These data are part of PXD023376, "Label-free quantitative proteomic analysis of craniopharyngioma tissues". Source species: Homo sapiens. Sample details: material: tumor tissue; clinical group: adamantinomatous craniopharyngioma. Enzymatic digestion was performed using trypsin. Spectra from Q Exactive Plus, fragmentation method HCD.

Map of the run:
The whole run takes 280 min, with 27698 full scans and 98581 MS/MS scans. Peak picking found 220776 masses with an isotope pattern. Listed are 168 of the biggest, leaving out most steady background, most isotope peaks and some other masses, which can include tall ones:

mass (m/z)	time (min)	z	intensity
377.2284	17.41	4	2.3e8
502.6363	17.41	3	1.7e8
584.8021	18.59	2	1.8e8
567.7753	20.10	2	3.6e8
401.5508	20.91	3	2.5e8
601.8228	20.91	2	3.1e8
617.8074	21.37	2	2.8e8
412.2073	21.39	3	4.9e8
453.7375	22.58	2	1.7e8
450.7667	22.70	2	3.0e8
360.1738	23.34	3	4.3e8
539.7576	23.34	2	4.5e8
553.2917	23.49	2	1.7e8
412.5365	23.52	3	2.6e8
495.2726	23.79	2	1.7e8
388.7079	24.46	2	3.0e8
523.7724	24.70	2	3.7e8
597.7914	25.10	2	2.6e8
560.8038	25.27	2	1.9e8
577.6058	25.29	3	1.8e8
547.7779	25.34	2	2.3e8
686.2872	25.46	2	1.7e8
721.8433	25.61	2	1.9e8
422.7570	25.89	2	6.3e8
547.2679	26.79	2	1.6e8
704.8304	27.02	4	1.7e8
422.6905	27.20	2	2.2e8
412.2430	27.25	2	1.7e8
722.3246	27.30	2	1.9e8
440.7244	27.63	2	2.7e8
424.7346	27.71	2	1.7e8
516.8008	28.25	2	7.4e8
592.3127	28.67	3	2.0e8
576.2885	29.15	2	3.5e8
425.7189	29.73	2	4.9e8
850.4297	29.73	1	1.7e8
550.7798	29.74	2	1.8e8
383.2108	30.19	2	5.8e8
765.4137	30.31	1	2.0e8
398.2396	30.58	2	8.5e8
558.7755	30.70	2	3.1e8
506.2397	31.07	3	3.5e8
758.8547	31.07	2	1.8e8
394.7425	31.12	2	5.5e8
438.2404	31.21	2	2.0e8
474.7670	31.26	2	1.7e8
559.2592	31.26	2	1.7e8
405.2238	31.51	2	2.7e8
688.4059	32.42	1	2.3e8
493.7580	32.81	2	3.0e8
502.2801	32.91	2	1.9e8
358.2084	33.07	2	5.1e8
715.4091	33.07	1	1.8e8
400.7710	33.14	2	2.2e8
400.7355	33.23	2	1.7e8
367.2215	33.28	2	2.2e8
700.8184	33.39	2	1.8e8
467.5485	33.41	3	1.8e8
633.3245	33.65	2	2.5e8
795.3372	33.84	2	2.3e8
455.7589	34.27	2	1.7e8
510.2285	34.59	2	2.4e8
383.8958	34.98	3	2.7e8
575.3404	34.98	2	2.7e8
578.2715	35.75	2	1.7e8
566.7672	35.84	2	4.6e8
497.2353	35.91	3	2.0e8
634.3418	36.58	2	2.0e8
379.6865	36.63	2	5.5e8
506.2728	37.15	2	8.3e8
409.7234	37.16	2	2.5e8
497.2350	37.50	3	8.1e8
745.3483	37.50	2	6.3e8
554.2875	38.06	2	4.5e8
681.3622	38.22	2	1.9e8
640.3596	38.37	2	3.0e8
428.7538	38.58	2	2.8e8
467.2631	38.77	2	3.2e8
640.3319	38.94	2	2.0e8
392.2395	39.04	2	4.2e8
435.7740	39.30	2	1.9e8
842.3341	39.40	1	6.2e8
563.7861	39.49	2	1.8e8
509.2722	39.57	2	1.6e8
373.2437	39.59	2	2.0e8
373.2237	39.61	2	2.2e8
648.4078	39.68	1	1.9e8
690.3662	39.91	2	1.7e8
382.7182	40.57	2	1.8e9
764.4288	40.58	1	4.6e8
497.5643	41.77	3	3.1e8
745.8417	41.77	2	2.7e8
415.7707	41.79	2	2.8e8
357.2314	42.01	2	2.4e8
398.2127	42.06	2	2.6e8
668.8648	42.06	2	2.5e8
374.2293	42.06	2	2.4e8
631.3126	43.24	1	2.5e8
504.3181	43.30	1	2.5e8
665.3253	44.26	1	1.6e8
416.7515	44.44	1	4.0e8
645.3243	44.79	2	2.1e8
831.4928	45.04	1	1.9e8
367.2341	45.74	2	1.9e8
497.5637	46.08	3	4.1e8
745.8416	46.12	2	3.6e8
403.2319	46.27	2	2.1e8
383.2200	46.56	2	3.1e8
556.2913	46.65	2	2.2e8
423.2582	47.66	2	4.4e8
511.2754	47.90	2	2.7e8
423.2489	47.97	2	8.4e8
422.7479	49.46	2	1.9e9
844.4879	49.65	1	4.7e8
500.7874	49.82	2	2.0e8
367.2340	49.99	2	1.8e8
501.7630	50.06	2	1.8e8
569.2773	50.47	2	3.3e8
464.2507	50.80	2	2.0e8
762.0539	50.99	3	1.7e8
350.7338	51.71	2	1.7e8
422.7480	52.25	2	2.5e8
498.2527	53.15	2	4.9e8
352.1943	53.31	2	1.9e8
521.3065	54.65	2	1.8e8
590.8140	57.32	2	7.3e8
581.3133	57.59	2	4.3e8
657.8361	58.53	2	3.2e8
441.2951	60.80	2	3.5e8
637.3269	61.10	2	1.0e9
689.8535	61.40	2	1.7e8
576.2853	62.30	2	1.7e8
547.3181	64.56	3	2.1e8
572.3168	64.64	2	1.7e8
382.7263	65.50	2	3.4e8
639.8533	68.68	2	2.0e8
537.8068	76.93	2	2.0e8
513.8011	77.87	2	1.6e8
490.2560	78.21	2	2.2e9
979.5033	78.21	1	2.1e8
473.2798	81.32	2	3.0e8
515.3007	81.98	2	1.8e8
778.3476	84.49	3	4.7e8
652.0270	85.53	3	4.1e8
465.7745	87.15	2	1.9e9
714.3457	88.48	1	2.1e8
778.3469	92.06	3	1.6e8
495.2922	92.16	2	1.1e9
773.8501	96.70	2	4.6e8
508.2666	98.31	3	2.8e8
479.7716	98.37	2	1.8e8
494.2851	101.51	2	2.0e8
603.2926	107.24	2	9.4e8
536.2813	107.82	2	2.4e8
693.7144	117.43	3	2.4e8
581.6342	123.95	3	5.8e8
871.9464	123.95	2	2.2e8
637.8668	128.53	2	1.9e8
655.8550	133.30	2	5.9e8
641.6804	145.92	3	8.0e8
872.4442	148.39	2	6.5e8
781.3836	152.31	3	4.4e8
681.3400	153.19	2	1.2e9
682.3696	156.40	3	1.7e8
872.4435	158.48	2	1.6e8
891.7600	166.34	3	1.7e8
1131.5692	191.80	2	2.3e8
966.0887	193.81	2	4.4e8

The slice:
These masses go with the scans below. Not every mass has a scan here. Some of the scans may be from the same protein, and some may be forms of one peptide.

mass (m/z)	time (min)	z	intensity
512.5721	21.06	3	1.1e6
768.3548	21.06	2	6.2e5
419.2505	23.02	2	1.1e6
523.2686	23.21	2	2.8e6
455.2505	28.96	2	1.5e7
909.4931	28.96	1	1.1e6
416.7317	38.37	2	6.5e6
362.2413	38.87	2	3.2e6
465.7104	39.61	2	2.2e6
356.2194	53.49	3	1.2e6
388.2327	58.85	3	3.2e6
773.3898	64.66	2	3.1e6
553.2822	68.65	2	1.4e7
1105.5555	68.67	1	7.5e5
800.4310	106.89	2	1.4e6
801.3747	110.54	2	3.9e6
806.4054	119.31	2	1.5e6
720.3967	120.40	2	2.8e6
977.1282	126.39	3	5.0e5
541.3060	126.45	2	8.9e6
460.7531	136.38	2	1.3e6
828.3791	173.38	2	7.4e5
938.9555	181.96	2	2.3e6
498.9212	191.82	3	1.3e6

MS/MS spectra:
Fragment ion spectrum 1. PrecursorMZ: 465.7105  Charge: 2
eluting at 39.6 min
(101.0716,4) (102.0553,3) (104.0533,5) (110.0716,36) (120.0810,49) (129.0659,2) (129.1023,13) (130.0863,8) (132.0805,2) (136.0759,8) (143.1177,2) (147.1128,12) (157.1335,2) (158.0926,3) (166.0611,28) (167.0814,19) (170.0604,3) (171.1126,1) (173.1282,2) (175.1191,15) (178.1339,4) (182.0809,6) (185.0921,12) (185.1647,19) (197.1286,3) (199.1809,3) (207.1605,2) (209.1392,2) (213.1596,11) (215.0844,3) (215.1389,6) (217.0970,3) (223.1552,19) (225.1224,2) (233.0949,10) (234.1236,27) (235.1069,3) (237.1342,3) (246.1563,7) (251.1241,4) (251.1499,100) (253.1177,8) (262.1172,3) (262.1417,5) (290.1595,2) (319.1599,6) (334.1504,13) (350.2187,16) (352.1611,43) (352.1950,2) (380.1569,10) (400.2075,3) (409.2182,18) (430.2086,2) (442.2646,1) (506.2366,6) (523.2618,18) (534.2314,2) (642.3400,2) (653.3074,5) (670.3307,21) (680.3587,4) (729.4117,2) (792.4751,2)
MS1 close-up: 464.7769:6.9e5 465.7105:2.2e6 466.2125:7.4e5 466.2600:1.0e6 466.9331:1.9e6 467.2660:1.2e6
Interpreted peaks: y1 +R (175.1191); y2 +A (246.1563); y3 +Y (409.2182); y4 +N (523.2618); y5 +F (670.3307); y1-NH3 (158.0926); y4-NH3 (506.2366); y5-NH3 (653.3074); a1 (102.0553); a2 (233.0949); imm M (104.0533); imm F (120.0810); imm Y (136.0759)
Likeliest peptide: EMFNYAR [99%]

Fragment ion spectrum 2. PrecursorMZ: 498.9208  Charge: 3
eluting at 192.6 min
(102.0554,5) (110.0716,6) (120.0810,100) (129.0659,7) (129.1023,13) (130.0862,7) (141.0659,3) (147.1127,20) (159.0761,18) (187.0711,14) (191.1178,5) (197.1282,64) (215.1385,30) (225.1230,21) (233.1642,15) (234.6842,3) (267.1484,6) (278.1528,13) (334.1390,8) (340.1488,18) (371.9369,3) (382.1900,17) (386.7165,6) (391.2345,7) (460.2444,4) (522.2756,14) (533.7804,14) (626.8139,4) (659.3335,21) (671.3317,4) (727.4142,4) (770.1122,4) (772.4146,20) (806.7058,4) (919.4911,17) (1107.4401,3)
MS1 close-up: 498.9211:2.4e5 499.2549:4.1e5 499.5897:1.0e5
Interpreted peaks: y1 +K (147.1127); y2 +M (278.1528); y3 +L (391.2345); y4 +M (522.2756); y5 +H (659.3335); y6 +L (772.4146); y6 2+ (386.7165); y7 +F (919.4911); y7 2+ (460.2444); y8 2+ +F (533.7804); y10 2+ +DA (626.8139); y1-H2O (129.1023); y1-NH3 (130.0862); b2-H2O (225.1230); b3-H2O (340.1488); a1 (102.0554); a2 (215.1385); DA-CO internal (159.0761); DA internal (187.0711); DAF internal (334.1390); LHM internal (382.1900); imm H (110.0716); imm F (120.0810)
Likeliest peptide: ELDAFFLHMLMK [99%]

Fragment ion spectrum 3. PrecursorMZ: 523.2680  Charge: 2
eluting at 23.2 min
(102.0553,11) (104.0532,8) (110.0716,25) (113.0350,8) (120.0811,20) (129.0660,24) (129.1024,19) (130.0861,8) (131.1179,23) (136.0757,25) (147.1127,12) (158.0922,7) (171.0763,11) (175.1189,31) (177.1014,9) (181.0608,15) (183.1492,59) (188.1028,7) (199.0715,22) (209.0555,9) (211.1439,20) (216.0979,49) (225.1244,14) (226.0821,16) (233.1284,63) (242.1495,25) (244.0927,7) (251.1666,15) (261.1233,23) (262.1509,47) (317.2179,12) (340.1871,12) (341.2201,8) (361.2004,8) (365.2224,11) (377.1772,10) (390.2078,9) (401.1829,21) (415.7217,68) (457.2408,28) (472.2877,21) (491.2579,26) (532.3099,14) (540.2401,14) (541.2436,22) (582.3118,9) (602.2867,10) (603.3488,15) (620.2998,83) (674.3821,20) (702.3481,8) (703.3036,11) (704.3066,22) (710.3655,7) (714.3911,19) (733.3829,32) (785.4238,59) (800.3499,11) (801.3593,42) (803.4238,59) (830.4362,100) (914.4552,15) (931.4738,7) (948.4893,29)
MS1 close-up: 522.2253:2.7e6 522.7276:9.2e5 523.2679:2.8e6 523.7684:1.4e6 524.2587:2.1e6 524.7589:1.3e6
Interpreted peaks: y1 +R (175.1189); y4 +SGA (390.2078); y5 +T (491.2579); y6 +E (620.2998); y7 +I (733.3829); y8 +P (830.4362); y8 2+ (415.7217); b2 +TN (216.0979); y1-NH3 (158.0922); y6-H2O (602.2867); b2-NH3 (199.0715); a2 (188.1028); PIE internal (340.1871); imm E (102.0553)
Likeliest peptide: TNPIETSGAR [99%]

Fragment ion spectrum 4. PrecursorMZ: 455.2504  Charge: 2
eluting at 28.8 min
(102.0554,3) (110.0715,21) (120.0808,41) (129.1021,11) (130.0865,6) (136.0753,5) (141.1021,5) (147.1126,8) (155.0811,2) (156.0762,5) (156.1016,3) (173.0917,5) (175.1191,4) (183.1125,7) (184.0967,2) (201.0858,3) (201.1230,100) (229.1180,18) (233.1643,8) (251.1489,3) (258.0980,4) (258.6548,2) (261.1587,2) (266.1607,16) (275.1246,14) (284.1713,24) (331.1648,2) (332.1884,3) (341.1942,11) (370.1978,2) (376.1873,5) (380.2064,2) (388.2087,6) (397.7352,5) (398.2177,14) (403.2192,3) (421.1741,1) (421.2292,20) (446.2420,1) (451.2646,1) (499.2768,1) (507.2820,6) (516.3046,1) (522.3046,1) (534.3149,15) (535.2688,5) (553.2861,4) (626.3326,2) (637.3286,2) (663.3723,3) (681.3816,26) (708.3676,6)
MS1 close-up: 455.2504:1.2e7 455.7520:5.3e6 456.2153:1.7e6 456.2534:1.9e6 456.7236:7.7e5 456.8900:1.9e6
Interpreted peaks: y1 +K (147.1126); y2 +H (284.1713); y3 +H (421.2292); y4 +L (534.3149); y5 +F (681.3816); y5 2+ (341.1942); y6 2+ +L (397.7352); b2 +DL (229.1180); b3 +F (376.1873); b5 +LH (626.3326); y1-H2O (129.1021); y1-NH3 (130.0865); y2-H2O (266.1607); y3-H2O (403.2192); y4-H2O (516.3046); a2 (201.1230); parent-H2O 2+ (446.2420); LF-CO internal (233.1643); LH internal (251.1489); LF internal (261.1587); HH internal (275.1246); LHH internal (388.2087); FLH internal (398.2177); imm H (110.0715); imm F (120.0808)
Likeliest peptide: DLFLHHK [99%]

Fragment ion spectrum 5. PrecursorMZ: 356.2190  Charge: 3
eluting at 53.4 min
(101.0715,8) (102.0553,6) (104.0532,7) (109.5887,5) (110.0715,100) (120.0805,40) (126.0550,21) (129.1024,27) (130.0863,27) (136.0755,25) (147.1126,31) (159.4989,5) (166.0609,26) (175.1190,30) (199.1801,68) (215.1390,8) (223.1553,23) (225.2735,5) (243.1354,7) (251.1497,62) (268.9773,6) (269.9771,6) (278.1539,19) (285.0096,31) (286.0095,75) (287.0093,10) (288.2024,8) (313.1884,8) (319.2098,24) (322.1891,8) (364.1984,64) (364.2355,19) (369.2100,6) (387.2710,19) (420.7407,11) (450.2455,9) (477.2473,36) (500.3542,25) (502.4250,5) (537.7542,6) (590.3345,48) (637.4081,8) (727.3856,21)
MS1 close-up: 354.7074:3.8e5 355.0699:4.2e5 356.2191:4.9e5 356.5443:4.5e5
Interpreted peaks: y1 +K (147.1126); y2 +M (278.1539); y4 +AQ (477.2473); y5 +L (590.3345); y6 +H (727.3856); y6 2+ (364.1984); y6 3+ (243.1354); y7 2+ +I (420.7407); y1-H2O (129.1024); y1-NH3 (130.0863); a2 (199.1801); IH-CO internal (223.1553); IH internal (251.1497); LAQ internal (313.1884); HLA internal (322.1891); IIH internal (364.2355); HLAQ internal (450.2455); imm Q (101.0715); imm M (104.0532); imm H (110.0715)
Likeliest peptide: LIIHLAQMK [99%]

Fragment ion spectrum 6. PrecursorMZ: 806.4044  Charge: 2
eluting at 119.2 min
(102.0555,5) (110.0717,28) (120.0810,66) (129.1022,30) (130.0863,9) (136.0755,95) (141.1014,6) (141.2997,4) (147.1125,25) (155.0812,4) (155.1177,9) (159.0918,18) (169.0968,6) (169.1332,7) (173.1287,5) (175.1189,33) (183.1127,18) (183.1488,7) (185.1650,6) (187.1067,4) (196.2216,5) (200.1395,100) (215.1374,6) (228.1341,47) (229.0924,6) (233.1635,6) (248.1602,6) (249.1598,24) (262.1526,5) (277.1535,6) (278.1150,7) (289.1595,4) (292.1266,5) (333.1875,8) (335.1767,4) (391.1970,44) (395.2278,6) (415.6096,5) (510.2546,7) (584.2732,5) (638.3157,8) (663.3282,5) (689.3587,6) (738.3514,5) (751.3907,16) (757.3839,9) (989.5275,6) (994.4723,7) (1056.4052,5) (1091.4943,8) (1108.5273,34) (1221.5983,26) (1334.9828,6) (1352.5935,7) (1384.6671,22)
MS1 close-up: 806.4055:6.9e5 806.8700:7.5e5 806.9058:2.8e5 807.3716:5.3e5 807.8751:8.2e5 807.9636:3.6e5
Interpreted peaks: y1 +K (147.1125); y2 +T (248.1602); y3 +F (395.2278); y4 +D (510.2546); y5 +Q (638.3157); y6 +L (751.3907); y8 +NE (994.4723); y9 +N (1108.5273); y10 +I (1221.5983); y11 +Y (1384.6671); b2 +NL (228.1341); b3 +Y (391.1970); y1-H2O (129.1022); y1-NH3 (130.0863); y9-NH3 (1091.4943); a2 (200.1395); NN internal (229.0924); LY-CO internal (249.1598); LY internal (277.1535); imm E (102.0555); imm F (120.0810); imm Y (136.0755)
Likeliest peptide: NLYINNELQDFTK [99%]

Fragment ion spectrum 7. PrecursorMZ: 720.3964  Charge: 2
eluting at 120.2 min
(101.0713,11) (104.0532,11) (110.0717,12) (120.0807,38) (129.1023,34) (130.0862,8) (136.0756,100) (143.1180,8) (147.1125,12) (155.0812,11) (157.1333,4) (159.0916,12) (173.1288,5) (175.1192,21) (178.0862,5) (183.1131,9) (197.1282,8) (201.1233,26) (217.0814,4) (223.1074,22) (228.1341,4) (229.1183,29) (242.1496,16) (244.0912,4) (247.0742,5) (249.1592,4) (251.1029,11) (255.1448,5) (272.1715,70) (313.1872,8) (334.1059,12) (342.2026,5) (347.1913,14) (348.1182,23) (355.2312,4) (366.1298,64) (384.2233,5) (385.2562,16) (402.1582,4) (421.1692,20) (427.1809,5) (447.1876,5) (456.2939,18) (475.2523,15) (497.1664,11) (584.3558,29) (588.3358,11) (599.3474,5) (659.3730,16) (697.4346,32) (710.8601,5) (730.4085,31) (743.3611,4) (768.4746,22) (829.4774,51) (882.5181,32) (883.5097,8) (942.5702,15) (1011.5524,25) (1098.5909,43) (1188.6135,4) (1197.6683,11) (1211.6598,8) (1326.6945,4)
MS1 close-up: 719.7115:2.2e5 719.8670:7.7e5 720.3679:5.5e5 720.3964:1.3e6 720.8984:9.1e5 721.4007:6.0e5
Interpreted peaks: y1 +R (175.1192); y2 +P (272.1715); y3 +I (385.2562); y4 +A (456.2939); y5 +Q (584.3558); y6 +I (697.4346); y7 +A (768.4746); y8 +N (882.5181); y9 +E (1011.5524); y10 +S (1098.5909); y12 +DL (1326.6945); b2 +LD (229.1183); b3 +L (342.2026); b7 (743.3611); y2-NH3 (255.1448); a2 (201.1233); AIQ internal (313.1872); AIQA internal (384.2233); imm Q (101.0713)
Likeliest peptide: LDLSENAIQAIPR [99%]

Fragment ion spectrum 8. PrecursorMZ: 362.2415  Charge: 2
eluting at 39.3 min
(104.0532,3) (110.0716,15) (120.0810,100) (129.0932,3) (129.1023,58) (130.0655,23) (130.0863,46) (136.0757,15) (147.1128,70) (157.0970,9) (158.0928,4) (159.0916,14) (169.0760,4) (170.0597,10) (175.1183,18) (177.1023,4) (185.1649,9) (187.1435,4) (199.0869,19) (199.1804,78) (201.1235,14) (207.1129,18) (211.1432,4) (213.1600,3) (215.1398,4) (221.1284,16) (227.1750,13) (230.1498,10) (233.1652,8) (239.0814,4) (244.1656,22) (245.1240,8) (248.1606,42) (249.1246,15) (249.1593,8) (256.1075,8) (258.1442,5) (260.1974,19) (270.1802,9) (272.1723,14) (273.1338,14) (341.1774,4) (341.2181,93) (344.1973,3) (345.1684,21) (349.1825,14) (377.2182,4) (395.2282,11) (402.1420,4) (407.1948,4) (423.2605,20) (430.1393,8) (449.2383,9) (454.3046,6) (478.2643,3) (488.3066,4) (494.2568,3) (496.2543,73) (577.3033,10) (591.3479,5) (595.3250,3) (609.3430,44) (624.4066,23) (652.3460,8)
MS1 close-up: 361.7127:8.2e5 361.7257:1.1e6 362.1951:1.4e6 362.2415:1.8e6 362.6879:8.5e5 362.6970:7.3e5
Interpreted peaks: y1 +K (147.1128); y2 +P (244.1656); y3 +P (341.2181); y4 +I (454.3046); y6 +GI (624.4066); b2 +VG (157.0970); b3 +I (270.1802); y1-NH3 (130.0863); a2 (129.1023)
Likeliest peptide: VGIIPPK [99%]

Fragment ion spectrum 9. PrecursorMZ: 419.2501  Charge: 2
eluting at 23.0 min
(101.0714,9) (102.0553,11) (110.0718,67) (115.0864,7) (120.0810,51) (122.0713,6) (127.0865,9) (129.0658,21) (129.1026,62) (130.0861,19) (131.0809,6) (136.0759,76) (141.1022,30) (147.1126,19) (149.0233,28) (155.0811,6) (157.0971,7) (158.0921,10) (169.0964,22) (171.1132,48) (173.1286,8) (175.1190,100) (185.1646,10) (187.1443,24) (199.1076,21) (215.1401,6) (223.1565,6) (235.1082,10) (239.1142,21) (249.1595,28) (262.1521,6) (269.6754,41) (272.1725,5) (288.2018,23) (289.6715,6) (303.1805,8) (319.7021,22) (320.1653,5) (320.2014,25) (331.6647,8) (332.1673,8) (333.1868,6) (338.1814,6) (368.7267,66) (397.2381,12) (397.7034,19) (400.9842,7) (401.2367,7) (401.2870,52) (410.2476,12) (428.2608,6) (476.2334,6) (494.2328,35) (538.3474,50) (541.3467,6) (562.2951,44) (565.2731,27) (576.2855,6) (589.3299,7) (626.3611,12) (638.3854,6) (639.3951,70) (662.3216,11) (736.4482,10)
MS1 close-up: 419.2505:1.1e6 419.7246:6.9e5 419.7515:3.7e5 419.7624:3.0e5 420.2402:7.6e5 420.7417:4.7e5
Interpreted peaks: y1 +R (175.1190); y2 +I (288.2018); y3 +L (401.2870); y4 +H (538.3474); y4 2+ (269.6754); y5 +T (639.3951); y5 2+ (320.2014); y6 +P (736.4482); y6 2+ (368.7267); b2 +TP (199.1076); y1-NH3 (158.0921); a2 (171.1132); parent-H2O 2+ (410.2476); TH internal (239.1142); imm H (110.0718)
Likeliest peptide: TPTHLIR [99%]

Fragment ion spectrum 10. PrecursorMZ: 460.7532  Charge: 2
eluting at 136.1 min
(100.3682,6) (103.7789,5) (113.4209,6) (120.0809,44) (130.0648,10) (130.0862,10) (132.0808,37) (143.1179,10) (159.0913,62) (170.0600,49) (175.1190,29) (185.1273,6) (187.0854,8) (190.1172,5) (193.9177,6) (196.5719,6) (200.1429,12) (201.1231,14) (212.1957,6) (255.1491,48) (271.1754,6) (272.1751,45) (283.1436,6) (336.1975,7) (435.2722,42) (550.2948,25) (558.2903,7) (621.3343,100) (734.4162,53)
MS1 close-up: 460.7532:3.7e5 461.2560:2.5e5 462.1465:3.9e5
Interpreted peaks: y1 +R (175.1190); y3 +FL (435.2722); y4 +D (550.2948); y5 +A (621.3343); y6 +L (734.4162); y2-NH3 (271.1754); a2 (272.1751); LA internal (185.1273); imm F (120.0809); imm W (159.0913)
Likeliest peptide: WLADFLR [99%]

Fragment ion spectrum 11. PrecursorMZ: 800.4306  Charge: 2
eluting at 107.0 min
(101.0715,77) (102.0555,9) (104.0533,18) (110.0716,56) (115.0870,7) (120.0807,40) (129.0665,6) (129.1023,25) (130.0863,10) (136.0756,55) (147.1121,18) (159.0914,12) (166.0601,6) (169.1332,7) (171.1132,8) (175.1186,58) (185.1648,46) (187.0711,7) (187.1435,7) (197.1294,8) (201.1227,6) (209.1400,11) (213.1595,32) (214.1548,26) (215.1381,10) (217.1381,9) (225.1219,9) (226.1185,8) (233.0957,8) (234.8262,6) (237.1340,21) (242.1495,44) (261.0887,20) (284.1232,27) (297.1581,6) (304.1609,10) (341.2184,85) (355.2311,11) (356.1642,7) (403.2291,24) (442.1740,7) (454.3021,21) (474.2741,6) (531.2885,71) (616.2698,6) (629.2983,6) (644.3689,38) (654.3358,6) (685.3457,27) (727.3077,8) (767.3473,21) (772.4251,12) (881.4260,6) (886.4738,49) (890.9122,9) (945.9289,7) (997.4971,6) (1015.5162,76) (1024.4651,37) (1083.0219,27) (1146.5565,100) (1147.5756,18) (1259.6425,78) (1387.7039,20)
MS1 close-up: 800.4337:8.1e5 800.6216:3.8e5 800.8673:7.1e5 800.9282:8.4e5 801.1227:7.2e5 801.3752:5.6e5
Interpreted peaks: y1 +R (175.1186); y2 +E (304.1609); y3 +V (403.2291); y5 +GA (531.2885); y6 +I (644.3689); y7 +Q (772.4251); y8 +N (886.4738); y9 +E (1015.5162); y10 +M (1146.5565); y11 +L (1259.6425); y12 +Q (1387.7039); b2 +VL (213.1595); b3 +Q (341.2184); b4 +L (454.3021); y9-H2O (997.4971); y12-H2O 2+ (685.3457); a2 (185.1648); GA internal (129.0665); IG internal (171.1132); LQ-CO internal (214.1548); ME-CO internal (233.0957); LQ internal (242.1495); ME internal (261.0887); LQL internal (355.2311); imm Q (101.0715); imm E (102.0555); imm M (104.0533)
Likeliest peptide: VLQLMENQIGAVER [99%]

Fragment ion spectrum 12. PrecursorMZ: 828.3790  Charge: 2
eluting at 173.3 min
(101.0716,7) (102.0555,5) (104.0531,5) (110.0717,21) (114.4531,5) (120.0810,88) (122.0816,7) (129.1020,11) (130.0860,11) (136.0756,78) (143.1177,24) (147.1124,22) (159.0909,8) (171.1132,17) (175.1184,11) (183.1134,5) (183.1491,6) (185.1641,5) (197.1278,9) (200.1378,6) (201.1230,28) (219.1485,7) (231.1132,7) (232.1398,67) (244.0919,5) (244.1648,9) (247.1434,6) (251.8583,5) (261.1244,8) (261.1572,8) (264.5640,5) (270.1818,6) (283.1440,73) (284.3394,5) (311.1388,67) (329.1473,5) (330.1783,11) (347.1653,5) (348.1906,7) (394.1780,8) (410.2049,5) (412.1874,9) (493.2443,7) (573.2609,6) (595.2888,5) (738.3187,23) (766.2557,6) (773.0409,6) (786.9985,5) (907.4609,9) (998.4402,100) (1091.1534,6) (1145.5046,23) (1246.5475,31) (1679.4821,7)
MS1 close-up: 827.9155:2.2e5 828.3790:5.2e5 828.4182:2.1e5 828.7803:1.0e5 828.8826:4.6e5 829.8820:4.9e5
Interpreted peaks: y1 +R (175.1184); y2 +G (232.1398); y3 +N(deam) (347.1653); y6 +PYM (738.3187); y8 +PY (998.4402); y9 +F (1145.5046); y9 2+ (573.2609); y10 +T (1246.5475); b2 +YF (311.1388); b3 +V (410.2049); b4-H2O (493.2443); a2 (283.1440); VT-H2O internal (183.1134); VT internal (201.1230); FV-CO internal (219.1485); FV internal (247.1434); PY internal (261.1244); FVT-H2O internal (330.1783); FVT internal (348.1906); imm M (104.0531); imm F (120.0810); imm Y (136.0756)
Likeliest peptide: YFVTFPYPYMN(deam)GR [99%]

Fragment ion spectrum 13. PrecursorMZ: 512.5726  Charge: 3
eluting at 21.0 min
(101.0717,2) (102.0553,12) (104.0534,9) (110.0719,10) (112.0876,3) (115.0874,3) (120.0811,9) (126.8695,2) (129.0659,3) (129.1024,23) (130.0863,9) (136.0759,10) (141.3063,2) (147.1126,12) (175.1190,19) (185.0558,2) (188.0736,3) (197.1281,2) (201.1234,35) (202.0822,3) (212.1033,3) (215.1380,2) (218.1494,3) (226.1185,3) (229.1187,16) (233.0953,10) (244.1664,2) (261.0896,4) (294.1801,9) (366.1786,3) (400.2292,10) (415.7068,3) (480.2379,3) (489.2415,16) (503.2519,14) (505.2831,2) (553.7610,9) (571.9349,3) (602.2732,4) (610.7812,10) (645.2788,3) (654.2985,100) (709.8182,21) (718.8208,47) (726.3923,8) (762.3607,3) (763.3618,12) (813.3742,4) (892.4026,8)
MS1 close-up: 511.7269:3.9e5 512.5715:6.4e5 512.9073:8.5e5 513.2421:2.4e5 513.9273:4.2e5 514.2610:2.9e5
Interpreted peaks: y1 +R (175.1190); y3 +PQ (400.2292); y6 2+ +C(cam)NR (415.7068); y7 2+ +F (489.2415); y8 2+ +E (553.7610); y9 2+ +N (610.7812); y10 2+ +S (654.2985); y11 2+ +E (718.8208); b2 +VE (229.1187); y6-NH3 (813.3742); y9-NH3 2+ (602.2732); y11-H2O 2+ (709.8182); a2 (201.1234); SN internal (202.0822); PQ internal (226.1185); imm Q (101.0717); imm E (102.0553); imm R-NH3 (112.0876); imm F (120.0811)
Likeliest peptide: VESNEFC(cam)NRPQR [99%]

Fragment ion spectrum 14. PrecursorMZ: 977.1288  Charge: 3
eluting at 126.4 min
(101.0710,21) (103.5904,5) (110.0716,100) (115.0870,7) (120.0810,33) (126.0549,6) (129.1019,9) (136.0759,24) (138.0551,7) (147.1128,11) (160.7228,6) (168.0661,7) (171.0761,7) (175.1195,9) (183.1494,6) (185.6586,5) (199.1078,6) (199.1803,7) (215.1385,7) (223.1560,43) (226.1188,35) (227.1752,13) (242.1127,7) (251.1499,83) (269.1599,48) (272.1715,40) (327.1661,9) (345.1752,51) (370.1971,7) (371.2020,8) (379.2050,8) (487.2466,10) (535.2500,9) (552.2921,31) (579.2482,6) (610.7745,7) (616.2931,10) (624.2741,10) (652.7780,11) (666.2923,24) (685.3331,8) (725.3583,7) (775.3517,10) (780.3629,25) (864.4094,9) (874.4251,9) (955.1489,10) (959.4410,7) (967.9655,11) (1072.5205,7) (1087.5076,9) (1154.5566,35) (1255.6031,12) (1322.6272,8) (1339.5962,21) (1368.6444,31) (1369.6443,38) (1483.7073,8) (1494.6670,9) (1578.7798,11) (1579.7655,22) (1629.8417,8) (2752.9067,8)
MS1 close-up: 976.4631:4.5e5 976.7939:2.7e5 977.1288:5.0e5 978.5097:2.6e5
Interpreted peaks: y2 +HL (269.1599); y4 +PW (552.2921); y7 +FQ(deam)M (959.4410); y11 (1369.6443); y13 +PL (1579.7655); b2 +HL (251.1499); b9 (1087.5076); b10 2+ +C(cam) (624.2741); b3-H2O (370.1971); b9-H2O 2+ (535.2500); b11-NH3 2+ (666.2923); a2 (223.1560); TP internal (199.1078); imm Q (101.0710); imm H (110.0716); imm F (120.0810)
Likeliest peptide: HLHNFEATHC(cam)TPLPAQNFQ(deam)MPWHL picked at isotope +2 [45%] / HLHNFEATHC(cam)TPLPAQNFQMPWHL picked at isotope +3 [25%] / HLHNFEATHC(cam)TPLPAQN(deam)FQMPWHL picked at isotope +2 [15%] / none of these [15%]

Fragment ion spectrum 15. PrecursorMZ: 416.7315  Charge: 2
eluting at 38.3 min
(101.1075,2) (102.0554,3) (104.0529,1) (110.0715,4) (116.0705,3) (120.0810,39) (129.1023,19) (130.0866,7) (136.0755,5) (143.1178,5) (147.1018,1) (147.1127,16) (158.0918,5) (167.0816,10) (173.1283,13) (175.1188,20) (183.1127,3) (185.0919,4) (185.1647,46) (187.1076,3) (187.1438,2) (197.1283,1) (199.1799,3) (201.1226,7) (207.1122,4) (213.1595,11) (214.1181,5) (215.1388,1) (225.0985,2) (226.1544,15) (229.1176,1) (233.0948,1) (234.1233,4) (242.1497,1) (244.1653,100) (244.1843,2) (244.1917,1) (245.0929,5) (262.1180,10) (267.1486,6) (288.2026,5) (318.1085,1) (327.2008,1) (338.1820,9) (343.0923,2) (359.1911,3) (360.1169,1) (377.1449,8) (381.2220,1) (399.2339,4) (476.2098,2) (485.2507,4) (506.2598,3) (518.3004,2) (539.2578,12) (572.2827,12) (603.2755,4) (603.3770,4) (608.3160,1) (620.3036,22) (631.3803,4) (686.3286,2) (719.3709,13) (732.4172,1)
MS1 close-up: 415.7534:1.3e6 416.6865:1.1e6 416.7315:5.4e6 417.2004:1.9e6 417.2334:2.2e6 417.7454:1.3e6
Interpreted peaks: y1 +K (147.1127); y2 +P (244.1653); y3 +D (359.1911); y4 +F (506.2598); y5 +N (620.3036); y6 +V (719.3709); b2 +IV (213.1595); b3 +N (327.2008); y1-H2O (129.1023); y1-NH3 (130.0866); y2-H2O (226.1544); y5-NH3 (603.2755); a2 (185.1647); VN internal (214.1181); NF-CO internal (234.1233); NF internal (262.1180); NFD internal (377.1449); VNFD internal (476.2098); imm K (101.1075); imm F (120.0810)
Likeliest peptide: IVNFDPK [95%]

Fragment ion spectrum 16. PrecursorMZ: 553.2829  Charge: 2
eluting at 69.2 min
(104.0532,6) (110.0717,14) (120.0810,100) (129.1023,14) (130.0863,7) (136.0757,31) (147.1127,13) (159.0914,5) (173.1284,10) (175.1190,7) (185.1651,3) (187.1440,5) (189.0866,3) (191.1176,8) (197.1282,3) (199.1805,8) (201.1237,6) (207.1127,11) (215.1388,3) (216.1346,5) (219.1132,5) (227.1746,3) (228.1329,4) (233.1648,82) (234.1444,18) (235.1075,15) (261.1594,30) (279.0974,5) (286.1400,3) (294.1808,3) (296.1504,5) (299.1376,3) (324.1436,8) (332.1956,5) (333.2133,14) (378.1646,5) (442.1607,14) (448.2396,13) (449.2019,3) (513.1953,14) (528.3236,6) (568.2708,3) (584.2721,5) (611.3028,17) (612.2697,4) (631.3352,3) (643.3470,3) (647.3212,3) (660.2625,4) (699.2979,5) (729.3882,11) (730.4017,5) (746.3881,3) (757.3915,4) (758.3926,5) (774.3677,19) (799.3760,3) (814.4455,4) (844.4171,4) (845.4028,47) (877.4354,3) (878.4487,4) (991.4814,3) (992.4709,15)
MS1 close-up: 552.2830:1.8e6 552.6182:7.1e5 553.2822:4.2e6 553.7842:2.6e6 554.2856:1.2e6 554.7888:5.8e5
Interpreted peaks: y1 +K (147.1127); y2 +S (234.1444); y3 +V (333.2133); y4 +D (448.2396); y5 +Y (611.3028); y6 +Y (774.3677); y7 +A (845.4028); y8 +F (992.4709); b2 +IF (261.1594); b3 +A (332.1956); y1-H2O (129.1023); y1-NH3 (130.0863); y2-H2O (216.1346); a2 (233.1648); FA-CO internal (191.1176); AY-CO internal (207.1127); FA internal (219.1132); AY internal (235.1075); YD internal (279.0974); YDV internal (378.1646); YYD internal (442.1607); AYYD internal (513.1953); imm F (120.0810); imm Y (136.0757)
Likeliest peptide: IFAYYDVSK [99%]

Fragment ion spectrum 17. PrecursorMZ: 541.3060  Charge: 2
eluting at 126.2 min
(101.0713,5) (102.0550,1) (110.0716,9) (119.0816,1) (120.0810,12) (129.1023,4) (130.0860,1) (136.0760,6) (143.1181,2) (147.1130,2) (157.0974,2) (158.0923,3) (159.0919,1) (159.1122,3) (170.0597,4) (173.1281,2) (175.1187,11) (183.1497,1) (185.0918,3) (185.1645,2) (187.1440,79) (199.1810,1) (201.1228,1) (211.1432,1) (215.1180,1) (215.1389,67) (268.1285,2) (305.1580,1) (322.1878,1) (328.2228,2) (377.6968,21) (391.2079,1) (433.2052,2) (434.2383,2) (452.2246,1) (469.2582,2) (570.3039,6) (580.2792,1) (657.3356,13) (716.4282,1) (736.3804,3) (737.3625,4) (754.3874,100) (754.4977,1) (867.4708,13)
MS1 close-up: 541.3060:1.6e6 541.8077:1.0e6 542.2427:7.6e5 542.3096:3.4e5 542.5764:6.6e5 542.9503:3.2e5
Interpreted peaks: y1 +R (175.1187); y2 +F (322.1878); y3 +F (469.2582); y4 +T (570.3039); y5 +S (657.3356); y6 +P (754.3874); y6 2+ (377.6968); y7 +I (867.4708); y7 2+ (434.2383); b2 +TL (215.1389); b3 +I (328.2228); y1-NH3 (158.0923); y2-NH3 (305.1580); y3-NH3 (452.2246); y6-H2O (736.3804); y6-NH3 (737.3625); a2 (187.1440); PS-CO internal (157.0974); IP-CO internal (183.1497); PS internal (185.0918); IP internal (211.1432); PSTF internal (433.2052); PSTFF internal (580.2792); imm F (120.0810)
Likeliest peptide: TLIPSTFFR [99%]

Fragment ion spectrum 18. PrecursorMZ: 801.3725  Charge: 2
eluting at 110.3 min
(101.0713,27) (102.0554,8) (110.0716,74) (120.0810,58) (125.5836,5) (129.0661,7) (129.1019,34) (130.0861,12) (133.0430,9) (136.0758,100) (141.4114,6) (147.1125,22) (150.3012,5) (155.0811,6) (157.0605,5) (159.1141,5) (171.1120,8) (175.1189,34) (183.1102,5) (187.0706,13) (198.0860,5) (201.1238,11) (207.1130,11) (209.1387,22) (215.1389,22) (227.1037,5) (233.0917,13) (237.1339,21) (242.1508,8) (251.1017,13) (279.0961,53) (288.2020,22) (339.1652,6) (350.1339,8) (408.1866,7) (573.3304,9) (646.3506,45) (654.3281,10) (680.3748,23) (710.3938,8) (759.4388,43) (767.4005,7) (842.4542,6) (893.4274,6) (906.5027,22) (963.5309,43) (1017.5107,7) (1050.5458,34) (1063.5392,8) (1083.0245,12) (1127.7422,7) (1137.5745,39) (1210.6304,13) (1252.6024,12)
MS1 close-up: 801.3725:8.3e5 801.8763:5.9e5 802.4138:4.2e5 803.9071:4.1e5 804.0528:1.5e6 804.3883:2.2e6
Interpreted peaks: y1 +R (175.1189); y2 +L (288.2020); y6 (646.3506); y7 +I (759.4388); y8 +F (906.5027); y9 +G (963.5309); y10 +S (1050.5458); y11 +S (1137.5745); y12 +D (1252.6024); b2 +YD (279.0961); b3 +A (350.1339); a2 (251.1017); DA internal (187.0706); IS internal (201.1238); imm E (102.0554); imm F (120.0810); imm Y (136.0758)
Likeliest peptide: YDADSSGFISAAELR [99%]

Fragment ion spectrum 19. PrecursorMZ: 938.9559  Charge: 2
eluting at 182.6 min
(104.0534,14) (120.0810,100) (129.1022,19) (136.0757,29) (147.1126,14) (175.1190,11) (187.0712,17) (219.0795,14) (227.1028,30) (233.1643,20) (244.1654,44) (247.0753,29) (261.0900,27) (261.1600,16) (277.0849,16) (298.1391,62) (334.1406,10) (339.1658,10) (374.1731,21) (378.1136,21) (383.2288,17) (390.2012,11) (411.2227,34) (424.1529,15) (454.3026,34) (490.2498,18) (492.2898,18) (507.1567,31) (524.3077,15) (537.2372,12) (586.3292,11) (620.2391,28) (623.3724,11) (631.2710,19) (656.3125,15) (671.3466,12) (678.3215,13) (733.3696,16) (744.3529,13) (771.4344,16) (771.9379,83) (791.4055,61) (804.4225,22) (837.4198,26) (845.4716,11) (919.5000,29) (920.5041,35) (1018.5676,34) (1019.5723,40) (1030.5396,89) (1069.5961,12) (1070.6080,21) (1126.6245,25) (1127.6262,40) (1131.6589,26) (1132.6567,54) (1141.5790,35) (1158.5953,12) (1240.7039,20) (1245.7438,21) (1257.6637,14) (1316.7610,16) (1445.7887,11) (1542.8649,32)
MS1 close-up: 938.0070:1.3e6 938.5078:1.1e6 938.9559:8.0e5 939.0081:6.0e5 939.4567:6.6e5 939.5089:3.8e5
Interpreted peaks: y1 +K (147.1126); y4 +DLD (490.2498); y7 +SGV (733.3696); y10 +PSI (1030.5396); y11 +Q (1158.5953); y12 +V (1257.6637); b2 +DM (247.0753); b3 +M (378.1136); b4 +E (507.1567); b5 +L (620.2391); y1-H2O (129.1022); y11-NH3 (1141.5790); a2 (219.0795); MEL internal (374.1731); imm M (104.0534)
Likeliest peptide: DMMELVQPSISGVDLDK [99%]
Likely also present: DAFPEAIIVKPSDIFGR, 2+, precursor 938.00. Ions: y1 (175.1190); b2 (187.0712); b3 (334.1406); y4 (492.2898); b6 (631.2710); b7 (744.3529); y7 (791.4055); y8 (919.5000); y9 (1018.5676)

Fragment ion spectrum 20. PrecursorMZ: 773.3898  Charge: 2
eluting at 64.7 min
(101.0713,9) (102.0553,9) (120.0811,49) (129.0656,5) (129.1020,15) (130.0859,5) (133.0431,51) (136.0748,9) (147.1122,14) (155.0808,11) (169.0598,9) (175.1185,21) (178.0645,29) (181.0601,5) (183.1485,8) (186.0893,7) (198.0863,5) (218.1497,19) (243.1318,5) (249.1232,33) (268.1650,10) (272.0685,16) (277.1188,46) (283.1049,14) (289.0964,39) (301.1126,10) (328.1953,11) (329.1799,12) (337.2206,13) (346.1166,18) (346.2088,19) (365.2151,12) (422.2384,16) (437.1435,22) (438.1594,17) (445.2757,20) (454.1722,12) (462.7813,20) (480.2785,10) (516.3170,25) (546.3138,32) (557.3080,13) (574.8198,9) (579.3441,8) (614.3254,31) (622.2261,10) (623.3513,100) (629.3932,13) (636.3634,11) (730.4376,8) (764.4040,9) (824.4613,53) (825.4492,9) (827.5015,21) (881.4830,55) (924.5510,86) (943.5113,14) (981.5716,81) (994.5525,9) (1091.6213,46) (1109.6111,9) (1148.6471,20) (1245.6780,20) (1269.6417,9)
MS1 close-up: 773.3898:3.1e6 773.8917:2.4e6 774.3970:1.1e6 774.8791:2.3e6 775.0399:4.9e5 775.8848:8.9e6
Interpreted peaks: y1 +K (147.1122); y2 +A (218.1497); y3 +Q (346.2088); y4 +V (445.2757); y5 +A (516.3170); y6 +L (629.3932); y7 +T (730.4376); y8 +P (827.5015); y9 +P (924.5510); y9 2+ (462.7813); y10 +G (981.5716); y11 +Q (1109.6111); y12 +C(cam) (1269.6417); b2 +FE (277.1188); b3 +C(cam) (437.1435); b5 +QG (622.2261); y1-H2O (129.1020); y1-NH3 (130.0859); y3-H2O (328.1953); y3-NH3 (329.1799); y11-H2O (1091.6213); y11-H2O 2+ (546.3138); a2 (249.1232); GP internal (155.0808); C(cam)Q internal (289.0964); C(cam)QG internal (346.1166); PPTLA internal (480.2785); imm Q (101.0713); imm E (102.0553); imm F (120.0811); imm C(cam) (133.0431)
Likeliest peptide: FEC(cam)QGPPTLAVQAK [99%]

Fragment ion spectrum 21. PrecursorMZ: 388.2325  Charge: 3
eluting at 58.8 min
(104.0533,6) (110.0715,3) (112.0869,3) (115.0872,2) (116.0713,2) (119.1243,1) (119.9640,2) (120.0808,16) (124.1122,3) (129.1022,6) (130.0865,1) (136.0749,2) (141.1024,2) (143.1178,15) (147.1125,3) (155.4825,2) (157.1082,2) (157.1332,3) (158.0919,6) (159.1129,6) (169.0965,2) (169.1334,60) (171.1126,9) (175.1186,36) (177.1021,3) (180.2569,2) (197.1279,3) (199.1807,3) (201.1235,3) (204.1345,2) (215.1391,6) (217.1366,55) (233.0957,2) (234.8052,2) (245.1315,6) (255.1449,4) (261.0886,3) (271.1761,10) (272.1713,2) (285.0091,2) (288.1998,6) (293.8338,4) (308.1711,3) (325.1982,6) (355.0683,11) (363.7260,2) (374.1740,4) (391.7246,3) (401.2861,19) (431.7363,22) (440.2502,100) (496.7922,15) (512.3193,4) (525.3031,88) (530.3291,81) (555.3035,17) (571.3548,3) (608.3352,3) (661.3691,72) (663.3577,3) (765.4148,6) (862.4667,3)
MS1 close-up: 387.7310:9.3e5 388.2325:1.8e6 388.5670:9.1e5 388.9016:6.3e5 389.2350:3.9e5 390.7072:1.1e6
Interpreted peaks: y1 +R (175.1186); y2 +P (272.1713); y4 +PW (555.3035); y6 2+ +AR (391.7246); y7 2+ +P (440.2502); y7 3+ (293.8338); y8 2+ +L (496.7922); y9 2+ +G (525.3031); b2 +LG (171.1126); y1-H2O (157.1082); y1-NH3 (158.0919); y2-NH3 (255.1449); y6-NH3 (765.4148); y7-NH3 (862.4667); y7-NH3 2+ (431.7363); a2 (143.1178); PA-CO internal (141.1024); PA internal (169.0965); PAR internal (325.1982); imm R-NH3 (112.0869)
Likeliest peptide: LGLPARPWPR [99%]

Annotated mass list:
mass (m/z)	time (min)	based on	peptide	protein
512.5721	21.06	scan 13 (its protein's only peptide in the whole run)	VESNEFC(cam)NRPQR	BMPER (rests on one peptide)
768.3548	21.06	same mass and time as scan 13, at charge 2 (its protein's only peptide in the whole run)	VESNEFC(cam)NRPQR	BMPER (rests on one peptide)
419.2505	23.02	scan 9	TPTHLIR	GALNT14
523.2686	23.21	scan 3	TNPIETSGAR	SLIT1 (or a close relative)
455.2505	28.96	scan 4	DLFLHHK	SCGN
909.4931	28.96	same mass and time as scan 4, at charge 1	DLFLHHK	SCGN
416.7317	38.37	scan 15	IVNFDPK	GLT8D1 (or a close relative)
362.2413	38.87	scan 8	VGIIPPK	PSMC6
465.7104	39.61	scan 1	EMFNYAR	PSMC6
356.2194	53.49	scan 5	LIIHLAQMK	P4HTM
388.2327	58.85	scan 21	LGLPARPWPR	MTARC2
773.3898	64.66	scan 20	FEC(cam)QGPPTLAVQAK	SLIT1
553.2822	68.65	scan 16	IFAYYDVSK	SCGN
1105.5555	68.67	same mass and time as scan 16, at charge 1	IFAYYDVSK	SCGN
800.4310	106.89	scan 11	VLQLMENQIGAVER	SLIT1
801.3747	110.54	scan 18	YDADSSGFISAAELR	SCGN
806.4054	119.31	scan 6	NLYINNELQDFTK	SLIT1
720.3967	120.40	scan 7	LDLSENAIQAIPR	SLIT1
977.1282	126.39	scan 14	HLHNFEATHC(cam)TPLPAQNFQ(deam)MPWHL picked at isotope +2 (uncertain)	ABHD16A
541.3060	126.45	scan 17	TLIPSTFFR	COL15A1
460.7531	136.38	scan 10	WLADFLR	SLIT1
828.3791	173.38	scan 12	YFVTFPYPYMN(deam)GR	LARS1
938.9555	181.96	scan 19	DMMELVQPSISGVDLDK	SCGN
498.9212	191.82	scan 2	ELDAFFLHMLMK	SCGN

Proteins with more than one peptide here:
- Scans 1 and 8: 2 peptides of 26S proteasome regulatory subunit 10B (PSMC6, P62333). These scans cover residues 162-168 and 217-223 of its 389 residues.
- Scans 2, 4, 16, 18 and 19: 5 peptides of Secretagogin (SCGN, O76038). These scans cover residues 36-47, 117-131, 136-142, 205-213 and 228-244 of its 276 residues.
- Scans 3, 6, 7, 10, 11 and 20: 6 peptides of Slit homolog 1 protein (SLIT1, O75093). These scans cover residues 89-102, 138-150, 449-465, 912-925 and 1316-1328 of its 1534 residues. 1 of the peptides could also come from a close relative.